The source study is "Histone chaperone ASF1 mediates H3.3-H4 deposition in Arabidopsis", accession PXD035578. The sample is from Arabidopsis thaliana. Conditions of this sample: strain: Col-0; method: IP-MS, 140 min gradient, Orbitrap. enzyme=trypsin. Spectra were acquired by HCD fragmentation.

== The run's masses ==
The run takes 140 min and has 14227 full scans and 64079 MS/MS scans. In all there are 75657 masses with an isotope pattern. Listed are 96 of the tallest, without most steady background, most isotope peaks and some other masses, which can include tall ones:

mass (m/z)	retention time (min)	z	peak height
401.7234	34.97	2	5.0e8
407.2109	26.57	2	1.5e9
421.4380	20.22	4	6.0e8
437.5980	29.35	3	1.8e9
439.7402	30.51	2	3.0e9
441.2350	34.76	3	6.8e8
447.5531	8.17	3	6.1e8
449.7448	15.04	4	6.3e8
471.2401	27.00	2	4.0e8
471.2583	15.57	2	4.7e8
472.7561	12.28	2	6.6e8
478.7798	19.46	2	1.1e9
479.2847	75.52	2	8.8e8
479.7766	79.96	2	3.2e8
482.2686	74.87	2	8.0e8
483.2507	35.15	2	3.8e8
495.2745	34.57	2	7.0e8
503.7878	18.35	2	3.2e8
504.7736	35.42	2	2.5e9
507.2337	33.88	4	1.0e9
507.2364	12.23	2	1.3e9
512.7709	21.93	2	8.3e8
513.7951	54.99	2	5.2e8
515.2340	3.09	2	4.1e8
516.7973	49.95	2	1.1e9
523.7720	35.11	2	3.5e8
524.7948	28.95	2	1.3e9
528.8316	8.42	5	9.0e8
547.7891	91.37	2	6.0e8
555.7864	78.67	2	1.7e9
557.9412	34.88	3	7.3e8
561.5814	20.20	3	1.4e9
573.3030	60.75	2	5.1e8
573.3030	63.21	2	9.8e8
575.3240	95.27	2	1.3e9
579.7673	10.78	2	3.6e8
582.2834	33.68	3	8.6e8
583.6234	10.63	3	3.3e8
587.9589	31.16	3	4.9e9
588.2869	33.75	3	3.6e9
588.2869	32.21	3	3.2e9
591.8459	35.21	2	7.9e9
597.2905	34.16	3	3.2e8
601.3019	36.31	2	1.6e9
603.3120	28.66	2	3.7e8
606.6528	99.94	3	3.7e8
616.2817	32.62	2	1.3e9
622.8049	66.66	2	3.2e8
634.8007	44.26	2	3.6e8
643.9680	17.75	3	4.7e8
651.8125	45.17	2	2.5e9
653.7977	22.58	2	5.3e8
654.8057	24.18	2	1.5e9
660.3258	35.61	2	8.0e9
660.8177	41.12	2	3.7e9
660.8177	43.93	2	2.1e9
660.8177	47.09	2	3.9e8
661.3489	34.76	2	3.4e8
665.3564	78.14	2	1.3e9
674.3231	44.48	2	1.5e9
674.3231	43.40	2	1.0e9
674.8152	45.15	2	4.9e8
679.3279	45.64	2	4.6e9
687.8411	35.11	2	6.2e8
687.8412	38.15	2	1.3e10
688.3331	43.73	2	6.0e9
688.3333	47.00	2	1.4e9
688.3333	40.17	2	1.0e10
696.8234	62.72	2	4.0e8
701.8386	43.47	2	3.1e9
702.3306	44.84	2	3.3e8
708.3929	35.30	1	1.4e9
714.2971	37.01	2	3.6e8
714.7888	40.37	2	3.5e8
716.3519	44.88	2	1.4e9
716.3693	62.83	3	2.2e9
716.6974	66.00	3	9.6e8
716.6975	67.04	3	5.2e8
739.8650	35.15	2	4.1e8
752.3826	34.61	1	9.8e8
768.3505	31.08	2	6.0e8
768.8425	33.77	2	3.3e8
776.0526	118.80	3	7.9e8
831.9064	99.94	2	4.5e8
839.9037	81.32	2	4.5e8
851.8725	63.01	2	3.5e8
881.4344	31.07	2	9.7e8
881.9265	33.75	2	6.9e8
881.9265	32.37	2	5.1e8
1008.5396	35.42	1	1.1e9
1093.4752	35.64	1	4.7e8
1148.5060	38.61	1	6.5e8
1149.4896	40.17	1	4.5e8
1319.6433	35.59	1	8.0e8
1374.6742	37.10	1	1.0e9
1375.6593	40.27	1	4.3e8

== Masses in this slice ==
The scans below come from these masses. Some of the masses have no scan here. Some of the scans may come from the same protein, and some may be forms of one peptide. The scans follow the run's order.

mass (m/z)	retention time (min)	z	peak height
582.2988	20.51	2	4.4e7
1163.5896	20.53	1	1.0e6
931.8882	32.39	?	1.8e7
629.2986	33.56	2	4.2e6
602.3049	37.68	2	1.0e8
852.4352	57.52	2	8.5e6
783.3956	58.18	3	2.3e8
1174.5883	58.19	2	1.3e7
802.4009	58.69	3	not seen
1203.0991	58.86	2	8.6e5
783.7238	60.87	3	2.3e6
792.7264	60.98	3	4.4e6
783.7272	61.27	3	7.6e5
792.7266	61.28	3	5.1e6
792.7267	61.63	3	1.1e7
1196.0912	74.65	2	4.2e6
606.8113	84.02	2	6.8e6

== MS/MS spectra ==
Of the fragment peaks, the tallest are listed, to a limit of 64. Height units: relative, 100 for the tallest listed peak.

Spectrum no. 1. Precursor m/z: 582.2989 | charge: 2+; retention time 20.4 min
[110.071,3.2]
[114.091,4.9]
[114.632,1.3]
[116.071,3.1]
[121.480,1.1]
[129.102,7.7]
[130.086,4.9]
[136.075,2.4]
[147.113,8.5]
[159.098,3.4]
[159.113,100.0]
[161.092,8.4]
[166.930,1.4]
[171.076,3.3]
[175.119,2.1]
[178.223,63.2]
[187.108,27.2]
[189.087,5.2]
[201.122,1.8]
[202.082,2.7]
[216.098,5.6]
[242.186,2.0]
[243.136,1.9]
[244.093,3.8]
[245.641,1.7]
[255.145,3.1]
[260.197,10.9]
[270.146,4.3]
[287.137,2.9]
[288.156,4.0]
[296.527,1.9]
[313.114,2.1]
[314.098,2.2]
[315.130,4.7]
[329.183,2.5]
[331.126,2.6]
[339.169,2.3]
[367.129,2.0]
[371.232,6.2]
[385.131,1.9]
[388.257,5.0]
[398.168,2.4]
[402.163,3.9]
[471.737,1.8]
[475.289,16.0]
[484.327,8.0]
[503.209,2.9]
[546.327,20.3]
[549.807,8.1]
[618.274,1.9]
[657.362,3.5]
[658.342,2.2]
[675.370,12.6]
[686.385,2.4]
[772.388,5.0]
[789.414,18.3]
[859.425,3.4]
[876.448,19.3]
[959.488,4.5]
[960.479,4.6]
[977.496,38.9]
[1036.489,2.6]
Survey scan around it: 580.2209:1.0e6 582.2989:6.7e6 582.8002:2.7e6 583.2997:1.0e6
Rank 1: SVTSNEASQLK
Match confidence: very high
Competing matches: nothing close
Peak identities: 147.113 [y1], 260.197 [y2], 388.257 [y3], 475.289 [y4], 546.327 [y5], 675.370 [y6], 789.414 [y7], 876.448 [y8], 977.496 [y9], 187.108 [b2], 288.156 [b3], 618.274 [b6], 129.102 [y1-H2O], 130.086 [y1-NH3], 242.186 [y2-H2O], 371.232 [y3-NH3], 657.362 [y6-H2O], 658.342 [y6-NH3], 329.183 [y6-H2O^2], 772.388 [y7-NH3], 859.425 [y8-NH3], 959.488 [y9-H2O], 960.479 [y9-NH3], 270.146 [b3-H2O], 159.113 [a2], 161.092 [TS-CO internal], 171.076 [TS-H2O internal], 189.087 [TS internal], 201.122 [VT internal], 202.082 [SN internal], 216.098 [SQ internal], 244.093 [NE internal], 287.137 [ASQ internal], 313.114 [SNE-H2O internal], 315.130 [NEA internal], 331.126 [SNE internal], 402.163 [SNEA internal]

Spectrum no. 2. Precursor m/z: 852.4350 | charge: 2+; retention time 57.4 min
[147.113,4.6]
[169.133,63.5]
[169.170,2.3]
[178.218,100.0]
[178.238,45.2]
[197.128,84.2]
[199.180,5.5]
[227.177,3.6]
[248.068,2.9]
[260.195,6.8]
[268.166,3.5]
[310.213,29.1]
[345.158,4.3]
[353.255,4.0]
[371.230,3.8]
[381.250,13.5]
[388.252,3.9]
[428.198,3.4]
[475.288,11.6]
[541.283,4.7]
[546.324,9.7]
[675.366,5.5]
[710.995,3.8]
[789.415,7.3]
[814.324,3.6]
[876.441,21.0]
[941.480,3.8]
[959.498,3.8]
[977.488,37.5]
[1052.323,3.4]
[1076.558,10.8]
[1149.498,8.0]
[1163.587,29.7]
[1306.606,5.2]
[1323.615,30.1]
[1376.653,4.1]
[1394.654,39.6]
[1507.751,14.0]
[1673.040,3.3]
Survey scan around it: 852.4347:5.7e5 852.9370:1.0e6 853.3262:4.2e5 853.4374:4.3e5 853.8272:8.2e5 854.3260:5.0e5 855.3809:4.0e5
Relative to scan 1, this peptide measures about 540.27 Da heavier. Shared peaks include scan 1's y2, y3, y4, y5, y6, y7, y8 and y9.
Rank 1: PVIAC[Carbamidomethyl]SVTSNEASQLK
Match confidence: very high
Competing matches: nothing close
Peak identities: 147.113 [y1], 260.195 [y2], 388.252 [y3], 475.288 [y4], 546.324 [y5], 675.366 [y6], 789.415 [y7], 876.441 [y8], 977.488 [y9], 1076.558 [y10], 1163.587 [y11], 1323.615 [y12], 1394.654 [y13], 1507.751 [y14], 197.128 [b2], 310.213 [b3], 381.250 [b4], 541.283 [b5], 371.230 [y3-NH3], 1306.606 [y12-NH3], 1376.653 [y13-H2O], 169.133 [a2], 353.255 [a4], 248.068 [C[Carbamidomethyl]S internal], 345.158 [IAC[Carbamidomethyl] internal]

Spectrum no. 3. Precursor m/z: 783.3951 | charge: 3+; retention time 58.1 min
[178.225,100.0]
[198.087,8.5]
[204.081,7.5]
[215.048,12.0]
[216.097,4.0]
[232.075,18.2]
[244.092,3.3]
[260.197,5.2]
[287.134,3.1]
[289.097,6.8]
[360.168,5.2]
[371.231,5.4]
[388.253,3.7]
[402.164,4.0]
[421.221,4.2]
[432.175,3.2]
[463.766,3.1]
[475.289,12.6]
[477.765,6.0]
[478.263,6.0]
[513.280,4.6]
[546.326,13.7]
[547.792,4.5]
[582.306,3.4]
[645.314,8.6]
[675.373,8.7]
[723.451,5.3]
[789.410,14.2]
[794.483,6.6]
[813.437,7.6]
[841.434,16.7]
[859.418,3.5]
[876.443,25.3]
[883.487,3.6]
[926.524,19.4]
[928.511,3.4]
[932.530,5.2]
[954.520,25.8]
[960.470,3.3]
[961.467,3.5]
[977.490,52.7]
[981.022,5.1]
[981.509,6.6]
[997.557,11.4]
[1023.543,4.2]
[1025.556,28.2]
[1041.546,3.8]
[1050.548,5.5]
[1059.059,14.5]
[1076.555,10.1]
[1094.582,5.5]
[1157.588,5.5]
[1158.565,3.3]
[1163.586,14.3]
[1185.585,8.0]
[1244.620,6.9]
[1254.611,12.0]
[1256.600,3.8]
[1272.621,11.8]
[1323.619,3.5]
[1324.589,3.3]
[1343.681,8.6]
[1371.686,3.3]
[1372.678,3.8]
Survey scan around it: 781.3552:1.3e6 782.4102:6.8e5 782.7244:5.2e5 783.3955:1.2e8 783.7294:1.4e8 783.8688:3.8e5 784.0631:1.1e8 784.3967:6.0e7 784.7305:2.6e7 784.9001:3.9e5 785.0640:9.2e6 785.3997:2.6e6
Compared with scan 2, the neutral mass is about 644.31 Da heavier. The peaks in common include scan 2's y5, y6, y7, y8, y9, y10, y11 and y12. Shifted by that mass: scan 2's b2 to 841.434 (b8 here), b3 to 954.520 (b9 here), b4 to 1025.556 (b10 here), b5 to 1185.585 (b11 here).
Rank 1: AC[Carbamidomethyl]GVTRPVIAC[Carbamidomethyl]SVTSNEASQLK
Match confidence: very high
Competing matches: nothing close
Peak identities: 260.197 [y2], 388.253 [y3], 475.289 [y4], 546.326 [y5], 675.373 [y6], 789.410 [y7], 876.443 [y8], 977.490 [y9], 1076.555 [y10], 1163.586 [y11], 1323.619 [y12], 1059.059 [y20^2], 232.075 [b2], 289.097 [b3], 645.314 [b6], 841.434 [b8], 421.221 [b8^2], 954.520 [b9], 477.765 [b9^2], 1025.556 [b10], 513.280 [b10^2], 1185.585 [b11], 1272.621 [b12], 1371.686 [b13], 371.231 [y3-NH3], 859.418 [y8-NH3], 960.470 [y9-NH3], 1050.548 [y20-NH3^2], 1254.611 [b12-H2O], 204.081 [a2], 813.437 [a8], 926.524 [a9], 997.557 [a10], 1157.588 [a11], 1244.620 [a12], 198.087 [SQ-H2O internal], 216.097 [SQ internal], 244.092 [NE internal], 287.134 [ASQ internal], 402.164 [SNEA internal], 432.175 [TSNE internal], 478.263 [b9^2 isotope], 961.467 [y9-NH3 isotope], 1372.678 [b13 isotope]

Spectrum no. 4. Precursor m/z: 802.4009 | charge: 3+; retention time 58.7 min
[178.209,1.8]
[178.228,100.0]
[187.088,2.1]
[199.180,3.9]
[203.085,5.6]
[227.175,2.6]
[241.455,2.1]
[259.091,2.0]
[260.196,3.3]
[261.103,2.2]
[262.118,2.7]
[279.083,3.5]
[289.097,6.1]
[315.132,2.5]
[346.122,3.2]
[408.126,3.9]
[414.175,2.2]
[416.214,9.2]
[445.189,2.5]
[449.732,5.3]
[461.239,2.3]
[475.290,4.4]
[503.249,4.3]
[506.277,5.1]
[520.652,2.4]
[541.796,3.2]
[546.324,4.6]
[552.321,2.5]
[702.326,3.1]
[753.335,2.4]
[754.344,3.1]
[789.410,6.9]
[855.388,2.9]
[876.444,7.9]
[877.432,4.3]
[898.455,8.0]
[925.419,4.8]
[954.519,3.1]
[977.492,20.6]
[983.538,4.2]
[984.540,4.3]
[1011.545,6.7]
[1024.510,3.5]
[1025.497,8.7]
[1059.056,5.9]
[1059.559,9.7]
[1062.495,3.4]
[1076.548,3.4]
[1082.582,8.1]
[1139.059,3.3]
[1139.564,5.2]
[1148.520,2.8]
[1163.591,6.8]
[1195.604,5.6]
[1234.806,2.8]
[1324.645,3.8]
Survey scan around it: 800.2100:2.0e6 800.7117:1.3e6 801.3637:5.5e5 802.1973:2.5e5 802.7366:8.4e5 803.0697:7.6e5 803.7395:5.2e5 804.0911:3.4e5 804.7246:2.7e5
Against scan 3, the neutral mass is about 57.02 Da heavier. Shared peaks include scan 3's y4, y5, y7, y8, y9, y10, y11 and y20^2. Shifted by that mass, divided by the ion's charge: scan 3's b2 to 289.097, b3 to 346.122, b6 to 702.326, b8 to 898.455, b8^2 to 449.732.
Rank 1: [Carbamidomethyl]-AC[Carbamidomethyl]GVTRPVIAC[Carbamidomethyl]SVTSNEASQLK
Match confidence: high
Competing matches: nothing close
Peak identities: 260.196 [y2], 475.290 [y4], 546.324 [y5], 789.410 [y7], 876.444 [y8], 977.492 [y9], 1076.548 [y10], 1163.591 [y11], 1059.056 [y20^2], 1139.059 [y21^2], 289.097 [b2], 346.122 [b3], 445.189 [b4], 702.326 [b6], 898.455 [b8], 449.732 [b8^2], 1011.545 [b9], 506.277 [b9^2], 1082.582 [b10], 541.796 [b10^2], 261.103 [a2], 315.132 [NEA internal], 1059.559 [y20^2 isotope], 1139.564 [y21^2 isotope]

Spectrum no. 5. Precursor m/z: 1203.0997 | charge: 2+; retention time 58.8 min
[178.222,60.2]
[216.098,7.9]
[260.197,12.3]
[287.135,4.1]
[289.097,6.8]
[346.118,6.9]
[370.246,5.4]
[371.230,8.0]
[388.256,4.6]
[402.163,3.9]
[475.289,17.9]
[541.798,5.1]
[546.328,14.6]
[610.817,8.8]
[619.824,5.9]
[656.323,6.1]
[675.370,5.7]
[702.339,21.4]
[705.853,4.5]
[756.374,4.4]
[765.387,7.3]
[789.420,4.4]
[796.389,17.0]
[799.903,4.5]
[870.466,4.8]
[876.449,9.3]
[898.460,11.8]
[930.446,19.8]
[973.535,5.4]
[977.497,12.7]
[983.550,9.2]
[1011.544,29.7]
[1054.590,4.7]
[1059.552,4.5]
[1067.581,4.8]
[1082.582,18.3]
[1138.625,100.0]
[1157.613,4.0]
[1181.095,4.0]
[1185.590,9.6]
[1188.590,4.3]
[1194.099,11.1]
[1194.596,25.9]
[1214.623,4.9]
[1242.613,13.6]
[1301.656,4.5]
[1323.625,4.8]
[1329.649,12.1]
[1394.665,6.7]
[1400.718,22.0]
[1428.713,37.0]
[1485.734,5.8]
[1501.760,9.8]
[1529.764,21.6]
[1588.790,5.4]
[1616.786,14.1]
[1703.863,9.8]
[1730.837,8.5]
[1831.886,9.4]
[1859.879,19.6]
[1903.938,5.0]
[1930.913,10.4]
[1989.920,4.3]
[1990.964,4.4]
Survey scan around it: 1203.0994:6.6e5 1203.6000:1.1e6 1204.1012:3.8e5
The same neutral mass as scan 4, at another charge and at about the same time. Shared peaks include that scan's b9, b10, y2, y4, y5, y7, y8 and y9.
Rank 1: [Carbamidomethyl]-AC[Carbamidomethyl]GVTRPVIAC[Carbamidomethyl]SVTSNEASQLK
Match confidence: moderate
Competing matches: nothing close
Peak identities: 260.197 [y2], 388.256 [y3], 475.289 [y4], 546.328 [y5], 675.370 [y6], 789.420 [y7], 876.449 [y8], 977.497 [y9], 1323.625 [y12], 1394.665 [y13], 1703.863 [y16], 289.097 [b2], 346.118 [b3], 702.339 [b6], 898.460 [b8], 1011.544 [b9], 1082.582 [b10], 1242.613 [b11], 1329.649 [b12], 1428.713 [b13], 1529.764 [b14], 765.387 [b14^2], 1616.786 [b15], 1730.837 [b16], 1859.879 [b17], 930.446 [b17^2], 1930.913 [b18], 370.246 [y3-H2O], 371.230 [y3-NH3], 1588.790 [y15-H2O], 656.323 [b12-H2O^2], 705.853 [b13-H2O^2], 756.374 [b14-H2O^2], 799.903 [b15-H2O^2], 870.466 [a8], 983.550 [a9], 1054.590 [a10], 1214.623 [a11], 1301.656 [a12], 1400.718 [a13], 1501.760 [a14], 1831.886 [a17], 1194.099 [prec-H2O^2], 1194.596 [prec-NH3^2], 216.098 [SQ internal], 287.135 [ASQ internal], 402.163 [SNEA internal]

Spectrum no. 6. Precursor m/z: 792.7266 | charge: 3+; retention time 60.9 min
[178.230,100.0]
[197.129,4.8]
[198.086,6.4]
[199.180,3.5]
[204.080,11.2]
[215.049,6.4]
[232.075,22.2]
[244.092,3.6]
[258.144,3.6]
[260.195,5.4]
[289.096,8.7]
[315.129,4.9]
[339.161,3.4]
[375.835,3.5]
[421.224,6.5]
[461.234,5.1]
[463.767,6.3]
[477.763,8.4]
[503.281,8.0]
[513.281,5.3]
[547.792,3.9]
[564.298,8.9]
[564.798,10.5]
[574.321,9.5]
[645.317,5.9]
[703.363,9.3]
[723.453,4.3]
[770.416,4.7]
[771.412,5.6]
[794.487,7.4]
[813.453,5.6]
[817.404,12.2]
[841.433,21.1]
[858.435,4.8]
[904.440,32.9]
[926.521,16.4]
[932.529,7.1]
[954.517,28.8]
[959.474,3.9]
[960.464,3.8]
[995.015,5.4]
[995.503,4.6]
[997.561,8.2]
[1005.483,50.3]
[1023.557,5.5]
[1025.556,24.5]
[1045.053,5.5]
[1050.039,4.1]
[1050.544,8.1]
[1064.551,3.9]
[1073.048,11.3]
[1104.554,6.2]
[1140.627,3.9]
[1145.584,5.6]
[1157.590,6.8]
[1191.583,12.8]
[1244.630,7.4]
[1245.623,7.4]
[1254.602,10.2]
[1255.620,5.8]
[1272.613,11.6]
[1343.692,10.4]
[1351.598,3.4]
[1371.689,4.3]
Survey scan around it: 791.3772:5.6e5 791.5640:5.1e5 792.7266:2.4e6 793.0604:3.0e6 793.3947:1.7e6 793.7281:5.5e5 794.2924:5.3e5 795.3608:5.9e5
Compared with scan 3, the neutral mass is about 27.99 Da heavier. Recurring here: that scan's b8^2, b9, b9^2, b10, b10^2, b12, b13 and y2. Shifted by that mass: that scan's y4 to 503.281, y5 to 574.321, y6 to 703.363, y7 to 817.404, y8 to 904.440.
Rank 1: AC[Carbamidomethyl]GVTRPVIAC[Carbamidomethyl]SVTSNEAS[Formyl]QLK
Match confidence: high
Competing matches: nothing close
Peak identities: 260.195 [y2], 503.281 [y4], 574.321 [y5], 703.363 [y6], 817.404 [y7], 904.440 [y8], 1005.483 [y9], 1104.554 [y10], 1191.583 [y11], 995.015 [y18^2], 1073.048 [y20^2], 232.075 [b2], 289.096 [b3], 645.317 [b6], 841.433 [b8], 421.224 [b8^2], 954.517 [b9], 477.763 [b9^2], 1025.556 [b10], 513.281 [b10^2], 1272.613 [b12], 1371.689 [b13], 1254.602 [b12-H2O], 204.080 [a2], 926.521 [a9], 997.561 [a10], 1244.630 [a12], 1343.692 [a13], 197.129 [PV internal], 244.092 [NE internal], 258.144 [GVT internal], 315.129 [NEA internal]

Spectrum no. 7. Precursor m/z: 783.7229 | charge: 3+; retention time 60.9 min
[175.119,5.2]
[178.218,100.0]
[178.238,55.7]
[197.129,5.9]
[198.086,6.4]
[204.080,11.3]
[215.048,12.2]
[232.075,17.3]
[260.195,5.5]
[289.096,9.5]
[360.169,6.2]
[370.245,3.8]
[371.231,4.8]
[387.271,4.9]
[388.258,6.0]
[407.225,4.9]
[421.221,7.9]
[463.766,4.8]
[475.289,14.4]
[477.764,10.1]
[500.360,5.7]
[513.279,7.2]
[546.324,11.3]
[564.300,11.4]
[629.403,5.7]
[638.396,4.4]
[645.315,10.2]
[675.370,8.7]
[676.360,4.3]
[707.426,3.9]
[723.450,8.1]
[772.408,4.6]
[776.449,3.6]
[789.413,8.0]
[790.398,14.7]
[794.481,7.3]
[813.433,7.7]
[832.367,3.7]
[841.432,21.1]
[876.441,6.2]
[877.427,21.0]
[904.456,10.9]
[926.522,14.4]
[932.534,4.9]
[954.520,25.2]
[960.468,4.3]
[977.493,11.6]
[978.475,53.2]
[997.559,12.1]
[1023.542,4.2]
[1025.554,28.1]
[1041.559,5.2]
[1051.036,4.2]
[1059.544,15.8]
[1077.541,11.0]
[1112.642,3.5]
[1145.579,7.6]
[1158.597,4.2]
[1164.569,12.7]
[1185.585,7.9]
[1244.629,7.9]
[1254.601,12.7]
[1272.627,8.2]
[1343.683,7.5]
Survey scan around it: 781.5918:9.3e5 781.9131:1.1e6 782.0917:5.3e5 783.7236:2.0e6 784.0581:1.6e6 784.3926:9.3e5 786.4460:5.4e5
Compared with scan 3, the neutral mass is about 0.98 Da heavier. Shared peaks include that scan's b10^2, b11, b12, y2, y3, y4, y5 and y6. Moved by the same mass: that scan's y7 to 790.398, y8 to 877.427, y9 to 978.475, y10 to 1077.541, y11 to 1164.569.
Rank 1: AC[Carbamidomethyl]GVTRPVIAC[Carbamidomethyl]SVTSN[Deamidated]EASQLK
Match confidence: high
Competing matches: nothing close
Peak identities: 260.195 [y2], 388.258 [y3], 475.289 [y4], 546.324 [y5], 675.370 [y6], 790.398 [y7], 877.427 [y8], 978.475 [y9], 1077.541 [y10], 1164.569 [y11], 1059.544 [y20^2], 232.075 [b2], 289.096 [b3], 645.315 [b6], 841.432 [b8], 421.221 [b8^2], 954.520 [b9], 477.764 [b9^2], 1025.554 [b10], 513.279 [b10^2], 1185.585 [b11], 1272.627 [b12], 370.245 [y3-H2O], 371.231 [y3-NH3], 960.468 [y9-H2O], 1051.036 [y20-NH3^2], 1254.601 [b12-H2O], 204.080 [a2], 926.522 [a9], 997.559 [a10], 1244.629 [a12], 197.129 [PV internal]

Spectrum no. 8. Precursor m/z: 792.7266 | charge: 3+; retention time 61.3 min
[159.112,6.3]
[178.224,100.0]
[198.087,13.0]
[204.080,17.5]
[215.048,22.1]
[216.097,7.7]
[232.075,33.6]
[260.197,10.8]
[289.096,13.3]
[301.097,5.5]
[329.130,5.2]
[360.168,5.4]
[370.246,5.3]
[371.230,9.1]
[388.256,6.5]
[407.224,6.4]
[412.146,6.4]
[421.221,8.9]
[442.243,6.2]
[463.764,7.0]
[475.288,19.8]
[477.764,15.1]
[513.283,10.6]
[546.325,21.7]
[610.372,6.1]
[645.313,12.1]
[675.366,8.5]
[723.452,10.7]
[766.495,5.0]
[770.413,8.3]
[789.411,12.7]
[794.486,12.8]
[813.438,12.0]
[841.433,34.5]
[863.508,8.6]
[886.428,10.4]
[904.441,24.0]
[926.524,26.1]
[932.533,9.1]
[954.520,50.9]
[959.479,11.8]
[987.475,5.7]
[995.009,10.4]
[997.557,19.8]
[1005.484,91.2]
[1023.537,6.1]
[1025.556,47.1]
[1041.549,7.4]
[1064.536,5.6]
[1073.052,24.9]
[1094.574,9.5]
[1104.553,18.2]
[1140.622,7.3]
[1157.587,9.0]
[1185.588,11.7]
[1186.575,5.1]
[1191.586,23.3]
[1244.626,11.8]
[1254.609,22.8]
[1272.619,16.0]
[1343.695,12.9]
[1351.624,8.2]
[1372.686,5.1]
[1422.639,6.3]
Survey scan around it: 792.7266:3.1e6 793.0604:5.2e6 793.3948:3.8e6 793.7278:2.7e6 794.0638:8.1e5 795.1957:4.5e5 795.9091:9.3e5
Same precursor as scan 6 and at about the same time. A modification may sit on another residue here, which would move the fragments between the two sites. Recurring here: scan 6's b12, y2, y8, y9, y10, y11, y18^2 and y20^2.
Rank 1: AC[Carbamidomethyl]GVTRPVIAC[Carbamidomethyl]SVTS[Formyl]NEASQLK
Match confidence: high
Competing matches: nothing close
Peak identities: 260.197 [y2], 388.256 [y3], 475.288 [y4], 546.325 [y5], 675.366 [y6], 789.411 [y7], 904.441 [y8], 1005.484 [y9], 1104.553 [y10], 1191.586 [y11], 1351.624 [y12], 995.009 [y18^2], 1073.052 [y20^2], 232.075 [b2], 289.096 [b3], 645.313 [b6], 841.433 [b8], 421.221 [b8^2], 954.520 [b9], 477.764 [b9^2], 1025.556 [b10], 513.283 [b10^2], 1185.588 [b11], 1272.619 [b12], 370.246 [y3-H2O], 371.230 [y3-NH3], 886.428 [y8-H2O], 987.475 [y9-H2O], 1064.536 [y20-NH3^2], 1254.609 [b12-H2O], 204.080 [a2], 813.438 [a8], 926.524 [a9], 997.557 [a10], 1157.587 [a11], 1244.626 [a12], 198.087 [SQ-H2O internal], 216.097 [SQ internal]

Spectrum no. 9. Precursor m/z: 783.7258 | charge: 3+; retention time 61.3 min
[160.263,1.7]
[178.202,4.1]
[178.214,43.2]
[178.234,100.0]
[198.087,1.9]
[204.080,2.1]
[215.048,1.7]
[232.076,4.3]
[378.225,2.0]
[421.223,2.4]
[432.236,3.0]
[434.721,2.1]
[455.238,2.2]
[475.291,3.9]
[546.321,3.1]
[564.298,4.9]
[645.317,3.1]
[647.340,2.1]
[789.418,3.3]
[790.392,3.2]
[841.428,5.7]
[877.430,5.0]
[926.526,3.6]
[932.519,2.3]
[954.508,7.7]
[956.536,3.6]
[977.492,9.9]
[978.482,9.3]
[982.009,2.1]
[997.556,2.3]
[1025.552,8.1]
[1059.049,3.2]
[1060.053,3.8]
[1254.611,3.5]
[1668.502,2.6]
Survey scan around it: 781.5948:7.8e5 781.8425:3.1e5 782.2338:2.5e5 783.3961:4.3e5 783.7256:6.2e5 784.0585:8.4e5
The same precursor as scan 7 and at about the same time. Shared peaks include that scan's b8^2, b9, b10, y4, y5, y7, y8 and y9.
Rank 1: AC[Carbamidomethyl]GVTRPVIAC[Carbamidomethyl]SVTSN[Deamidated]EASQLK
Match confidence: moderate
Competing matches: AC[Carbamidomethyl]GVTRPVIAC[Carbamidomethyl]SVTSNEASQLK isolated at M+1 (very low)
Peak identities (top candidate): 475.291 [y4], 546.321 [y5], 790.392 [y7], 877.430 [y8], 978.482 [y9], 232.076 [b2], 645.317 [b6], 841.428 [b8], 421.223 [b8^2], 954.508 [b9], 1025.552 [b10], 1254.611 [b12-H2O], 204.080 [a2], 926.526 [a9]

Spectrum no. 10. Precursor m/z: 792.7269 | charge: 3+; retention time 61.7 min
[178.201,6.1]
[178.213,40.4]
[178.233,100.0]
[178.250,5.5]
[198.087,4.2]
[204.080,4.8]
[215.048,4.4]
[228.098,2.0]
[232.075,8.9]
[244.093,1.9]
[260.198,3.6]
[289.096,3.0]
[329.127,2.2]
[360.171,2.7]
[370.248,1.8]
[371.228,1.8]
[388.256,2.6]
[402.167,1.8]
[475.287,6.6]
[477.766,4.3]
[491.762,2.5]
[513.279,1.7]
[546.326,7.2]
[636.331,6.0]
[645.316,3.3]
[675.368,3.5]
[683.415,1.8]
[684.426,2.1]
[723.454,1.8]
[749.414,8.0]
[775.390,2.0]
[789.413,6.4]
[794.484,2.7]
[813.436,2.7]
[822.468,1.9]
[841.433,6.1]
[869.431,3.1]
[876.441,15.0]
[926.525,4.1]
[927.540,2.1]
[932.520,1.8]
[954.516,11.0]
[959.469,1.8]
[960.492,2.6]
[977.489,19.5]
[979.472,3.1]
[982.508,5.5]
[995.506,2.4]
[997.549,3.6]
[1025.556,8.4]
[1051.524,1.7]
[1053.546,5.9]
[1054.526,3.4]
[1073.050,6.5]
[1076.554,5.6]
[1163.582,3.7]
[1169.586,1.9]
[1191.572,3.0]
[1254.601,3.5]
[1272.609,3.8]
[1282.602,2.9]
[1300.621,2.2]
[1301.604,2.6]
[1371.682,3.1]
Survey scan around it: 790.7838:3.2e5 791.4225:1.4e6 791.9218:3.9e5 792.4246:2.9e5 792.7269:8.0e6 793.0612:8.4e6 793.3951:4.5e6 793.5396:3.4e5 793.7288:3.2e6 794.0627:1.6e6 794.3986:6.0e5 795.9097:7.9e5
Same precursor as scan 6. A modification may sit on another residue here, which would move the fragments between the two sites. Shared peaks include scan 6's b8, b9, b9^2, b10, b10^2, y2, y11 and y20^2.
Rank 1: AC[Carbamidomethyl]GVTRPVIAC[Carbamidomethyl]S[Formyl]VTSNEASQLK
Match confidence: high
Competing matches: nothing close
Peak identities: 260.198 [y2], 388.256 [y3], 475.287 [y4], 546.326 [y5], 675.368 [y6], 789.413 [y7], 876.441 [y8], 977.489 [y9], 1076.554 [y10], 1191.572 [y11], 1073.050 [y20^2], 232.075 [b2], 289.096 [b3], 645.316 [b6], 841.433 [b8], 954.516 [b9], 477.766 [b9^2], 1025.556 [b10], 513.279 [b10^2], 1300.621 [b12], 371.228 [y3-NH3], 959.469 [y9-H2O], 1282.602 [b12-H2O], 204.080 [a2], 813.436 [a8], 926.525 [a9]

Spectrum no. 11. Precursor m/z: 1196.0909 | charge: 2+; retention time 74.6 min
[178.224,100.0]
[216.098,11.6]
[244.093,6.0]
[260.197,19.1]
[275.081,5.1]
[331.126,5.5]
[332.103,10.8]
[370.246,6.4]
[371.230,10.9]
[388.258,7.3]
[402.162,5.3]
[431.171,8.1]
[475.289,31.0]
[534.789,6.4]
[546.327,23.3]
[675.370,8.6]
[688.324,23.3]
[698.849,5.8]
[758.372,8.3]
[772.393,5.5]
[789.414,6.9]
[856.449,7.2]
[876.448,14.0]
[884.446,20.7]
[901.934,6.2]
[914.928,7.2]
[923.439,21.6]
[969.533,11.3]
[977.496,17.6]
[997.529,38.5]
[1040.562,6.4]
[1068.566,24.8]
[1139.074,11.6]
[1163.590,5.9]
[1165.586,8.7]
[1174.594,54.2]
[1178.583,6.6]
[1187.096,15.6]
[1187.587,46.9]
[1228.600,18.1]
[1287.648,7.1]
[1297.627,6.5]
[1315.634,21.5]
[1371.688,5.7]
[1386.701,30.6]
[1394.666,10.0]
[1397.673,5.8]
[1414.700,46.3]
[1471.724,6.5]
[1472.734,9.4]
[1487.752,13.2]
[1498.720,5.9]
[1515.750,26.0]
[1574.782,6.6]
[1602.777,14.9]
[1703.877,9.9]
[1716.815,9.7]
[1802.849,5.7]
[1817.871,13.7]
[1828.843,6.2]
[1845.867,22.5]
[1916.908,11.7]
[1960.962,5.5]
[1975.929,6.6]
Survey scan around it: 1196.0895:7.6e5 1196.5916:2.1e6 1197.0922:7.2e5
Compared with scan 4, the neutral mass is about 14.01 Da lighter. The peaks in common include that scan's y2, y4, y5, y7, y8, y9, y11 and y21^2. Shifted by that mass: scan 4's b2 to 275.081, b3 to 332.103, b4 to 431.171, b6 to 688.324, b8 to 884.446.
Rank 1: [Carbamyl]-AC[Carbamidomethyl]GVTRPVIAC[Carbamidomethyl]SVTSNEASQLK
Match confidence: moderate
Competing matches: nothing close
Peak identities: 260.197 [y2], 388.258 [y3], 475.289 [y4], 546.327 [y5], 675.370 [y6], 789.414 [y7], 876.448 [y8], 977.496 [y9], 1163.590 [y11], 1394.666 [y13], 1703.877 [y16], 1139.074 [y21^2], 275.081 [b2], 332.103 [b3], 431.171 [b4], 688.324 [b6], 884.446 [b8], 997.529 [b9], 1068.566 [b10], 1228.600 [b11], 1315.634 [b12], 1414.700 [b13], 1515.750 [b14], 758.372 [b14^2], 1602.777 [b15], 1716.815 [b16], 1845.867 [b17], 923.439 [b17^2], 1916.908 [b18], 370.246 [y3-H2O], 371.230 [y3-NH3], 772.393 [y7-NH3], 1297.627 [b12-H2O], 1397.673 [b13-NH3], 698.849 [b13-H2O^2], 1498.720 [b14-NH3], 1828.843 [b17-NH3], 914.928 [b17-NH3^2], 856.449 [a8], 969.533 [a9], 1386.701 [a13], 1487.752 [a14], 1574.782 [a15], 1817.871 [a17], 1187.096 [prec-H2O^2], 1187.587 [prec-NH3^2], 216.098 [SQ internal], 244.093 [NE internal], 331.126 [SNE internal], 402.162 [SNEA internal]

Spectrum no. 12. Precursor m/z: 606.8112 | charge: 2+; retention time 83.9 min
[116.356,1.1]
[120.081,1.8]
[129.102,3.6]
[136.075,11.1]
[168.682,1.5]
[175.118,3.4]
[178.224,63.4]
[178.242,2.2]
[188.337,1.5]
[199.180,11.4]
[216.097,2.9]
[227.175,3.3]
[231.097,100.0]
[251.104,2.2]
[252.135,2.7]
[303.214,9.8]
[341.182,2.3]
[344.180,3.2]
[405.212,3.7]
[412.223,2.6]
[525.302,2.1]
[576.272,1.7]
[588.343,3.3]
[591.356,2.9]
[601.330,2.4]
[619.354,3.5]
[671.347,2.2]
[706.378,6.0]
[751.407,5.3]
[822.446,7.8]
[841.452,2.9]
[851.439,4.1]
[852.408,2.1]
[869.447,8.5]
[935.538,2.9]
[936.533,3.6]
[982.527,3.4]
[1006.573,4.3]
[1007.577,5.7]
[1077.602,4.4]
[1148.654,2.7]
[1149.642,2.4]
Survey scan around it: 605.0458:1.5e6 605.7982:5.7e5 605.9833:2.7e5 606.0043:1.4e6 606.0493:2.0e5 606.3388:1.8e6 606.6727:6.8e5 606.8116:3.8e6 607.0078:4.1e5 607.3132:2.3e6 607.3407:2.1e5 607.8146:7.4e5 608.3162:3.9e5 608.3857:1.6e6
Rank 1: KFETLSYLPD
Match confidence: very high
Competing matches: nothing close
Peak identities: 231.097 [y2], 344.180 [y3], 405.212 [b3], 619.354 [b5], 706.378 [b6], 869.447 [b7], 982.527 [b8], 576.272 [y5-H2O], 601.330 [b5-H2O], 851.439 [b7-H2O], 852.408 [b7-NH3], 841.452 [a7], 251.104 [SY internal], 120.081 [immonium F], 136.075 [immonium Y]

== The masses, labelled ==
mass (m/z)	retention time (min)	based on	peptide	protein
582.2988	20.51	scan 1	SVTSNEASQLK	Ribosomal protein L7Ae/L30e/S12e/Gadd45 family protein (F4K455)
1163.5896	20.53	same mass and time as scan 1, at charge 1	SVTSNEASQLK	Ribosomal protein L7Ae/L30e/S12e/Gadd45 family protein (F4K455)
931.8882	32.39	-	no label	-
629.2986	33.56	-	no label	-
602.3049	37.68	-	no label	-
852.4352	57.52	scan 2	PVIAC[Carbamidomethyl]SVTSNEASQLK	Ribosomal protein L7Ae/L30e/S12e/Gadd45 family protein (F4K455)
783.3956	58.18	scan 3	AC[Carbamidomethyl]GVTRPVIAC[Carbamidomethyl]SVTSNEASQLK	Ribosomal protein L7Ae/L30e/S12e/Gadd45 family protein (F4K455)
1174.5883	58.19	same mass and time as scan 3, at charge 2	AC[Carbamidomethyl]GVTRPVIAC[Carbamidomethyl]SVTSNEASQLK	Ribosomal protein L7Ae/L30e/S12e/Gadd45 family protein (F4K455)
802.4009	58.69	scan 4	[Carbamidomethyl]-AC[Carbamidomethyl]GVTRPVIAC[Carbamidomethyl]SVTSNEASQLK	Ribosomal protein L7Ae/L30e/S12e/Gadd45 family protein (F4K455)
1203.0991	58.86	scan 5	[Carbamidomethyl]-AC[Carbamidomethyl]GVTRPVIAC[Carbamidomethyl]SVTSNEASQLK (uncertain)	Ribosomal protein L7Ae/L30e/S12e/Gadd45 family protein (F4K455), if the peptide is right
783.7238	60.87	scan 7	AC[Carbamidomethyl]GVTRPVIAC[Carbamidomethyl]SVTSN[Deamidated]EASQLK	Ribosomal protein L7Ae/L30e/S12e/Gadd45 family protein (F4K455)
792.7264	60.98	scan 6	AC[Carbamidomethyl]GVTRPVIAC[Carbamidomethyl]SVTSNEAS[Formyl]QLK	Ribosomal protein L7Ae/L30e/S12e/Gadd45 family protein (F4K455)
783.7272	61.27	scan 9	AC[Carbamidomethyl]GVTRPVIAC[Carbamidomethyl]SVTSN[Deamidated]EASQLK (uncertain)	Ribosomal protein L7Ae/L30e/S12e/Gadd45 family protein (F4K455)
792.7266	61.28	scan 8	AC[Carbamidomethyl]GVTRPVIAC[Carbamidomethyl]SVTS[Formyl]NEASQLK	Ribosomal protein L7Ae/L30e/S12e/Gadd45 family protein (F4K455)
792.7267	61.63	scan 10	AC[Carbamidomethyl]GVTRPVIAC[Carbamidomethyl]S[Formyl]VTSNEASQLK	Ribosomal protein L7Ae/L30e/S12e/Gadd45 family protein (F4K455)
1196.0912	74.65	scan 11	[Carbamyl]-AC[Carbamidomethyl]GVTRPVIAC[Carbamidomethyl]SVTSNEASQLK (uncertain)	Ribosomal protein L7Ae/L30e/S12e/Gadd45 family protein (F4K455), if the peptide is right
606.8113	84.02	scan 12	KFETLSYLPD	RBCS-2B (or a close relative)

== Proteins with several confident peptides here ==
- Scans 1, 2, 3, 4, 6, 7, 8, 9 and 10: 3 peptides of Ribosomal protein L7Ae/L30e/S12e/Gadd45 family protein (At5g20160, F4K455). These scans cover residues 124-145 of its 160 residues. Scans 5 and 11 may belong here too.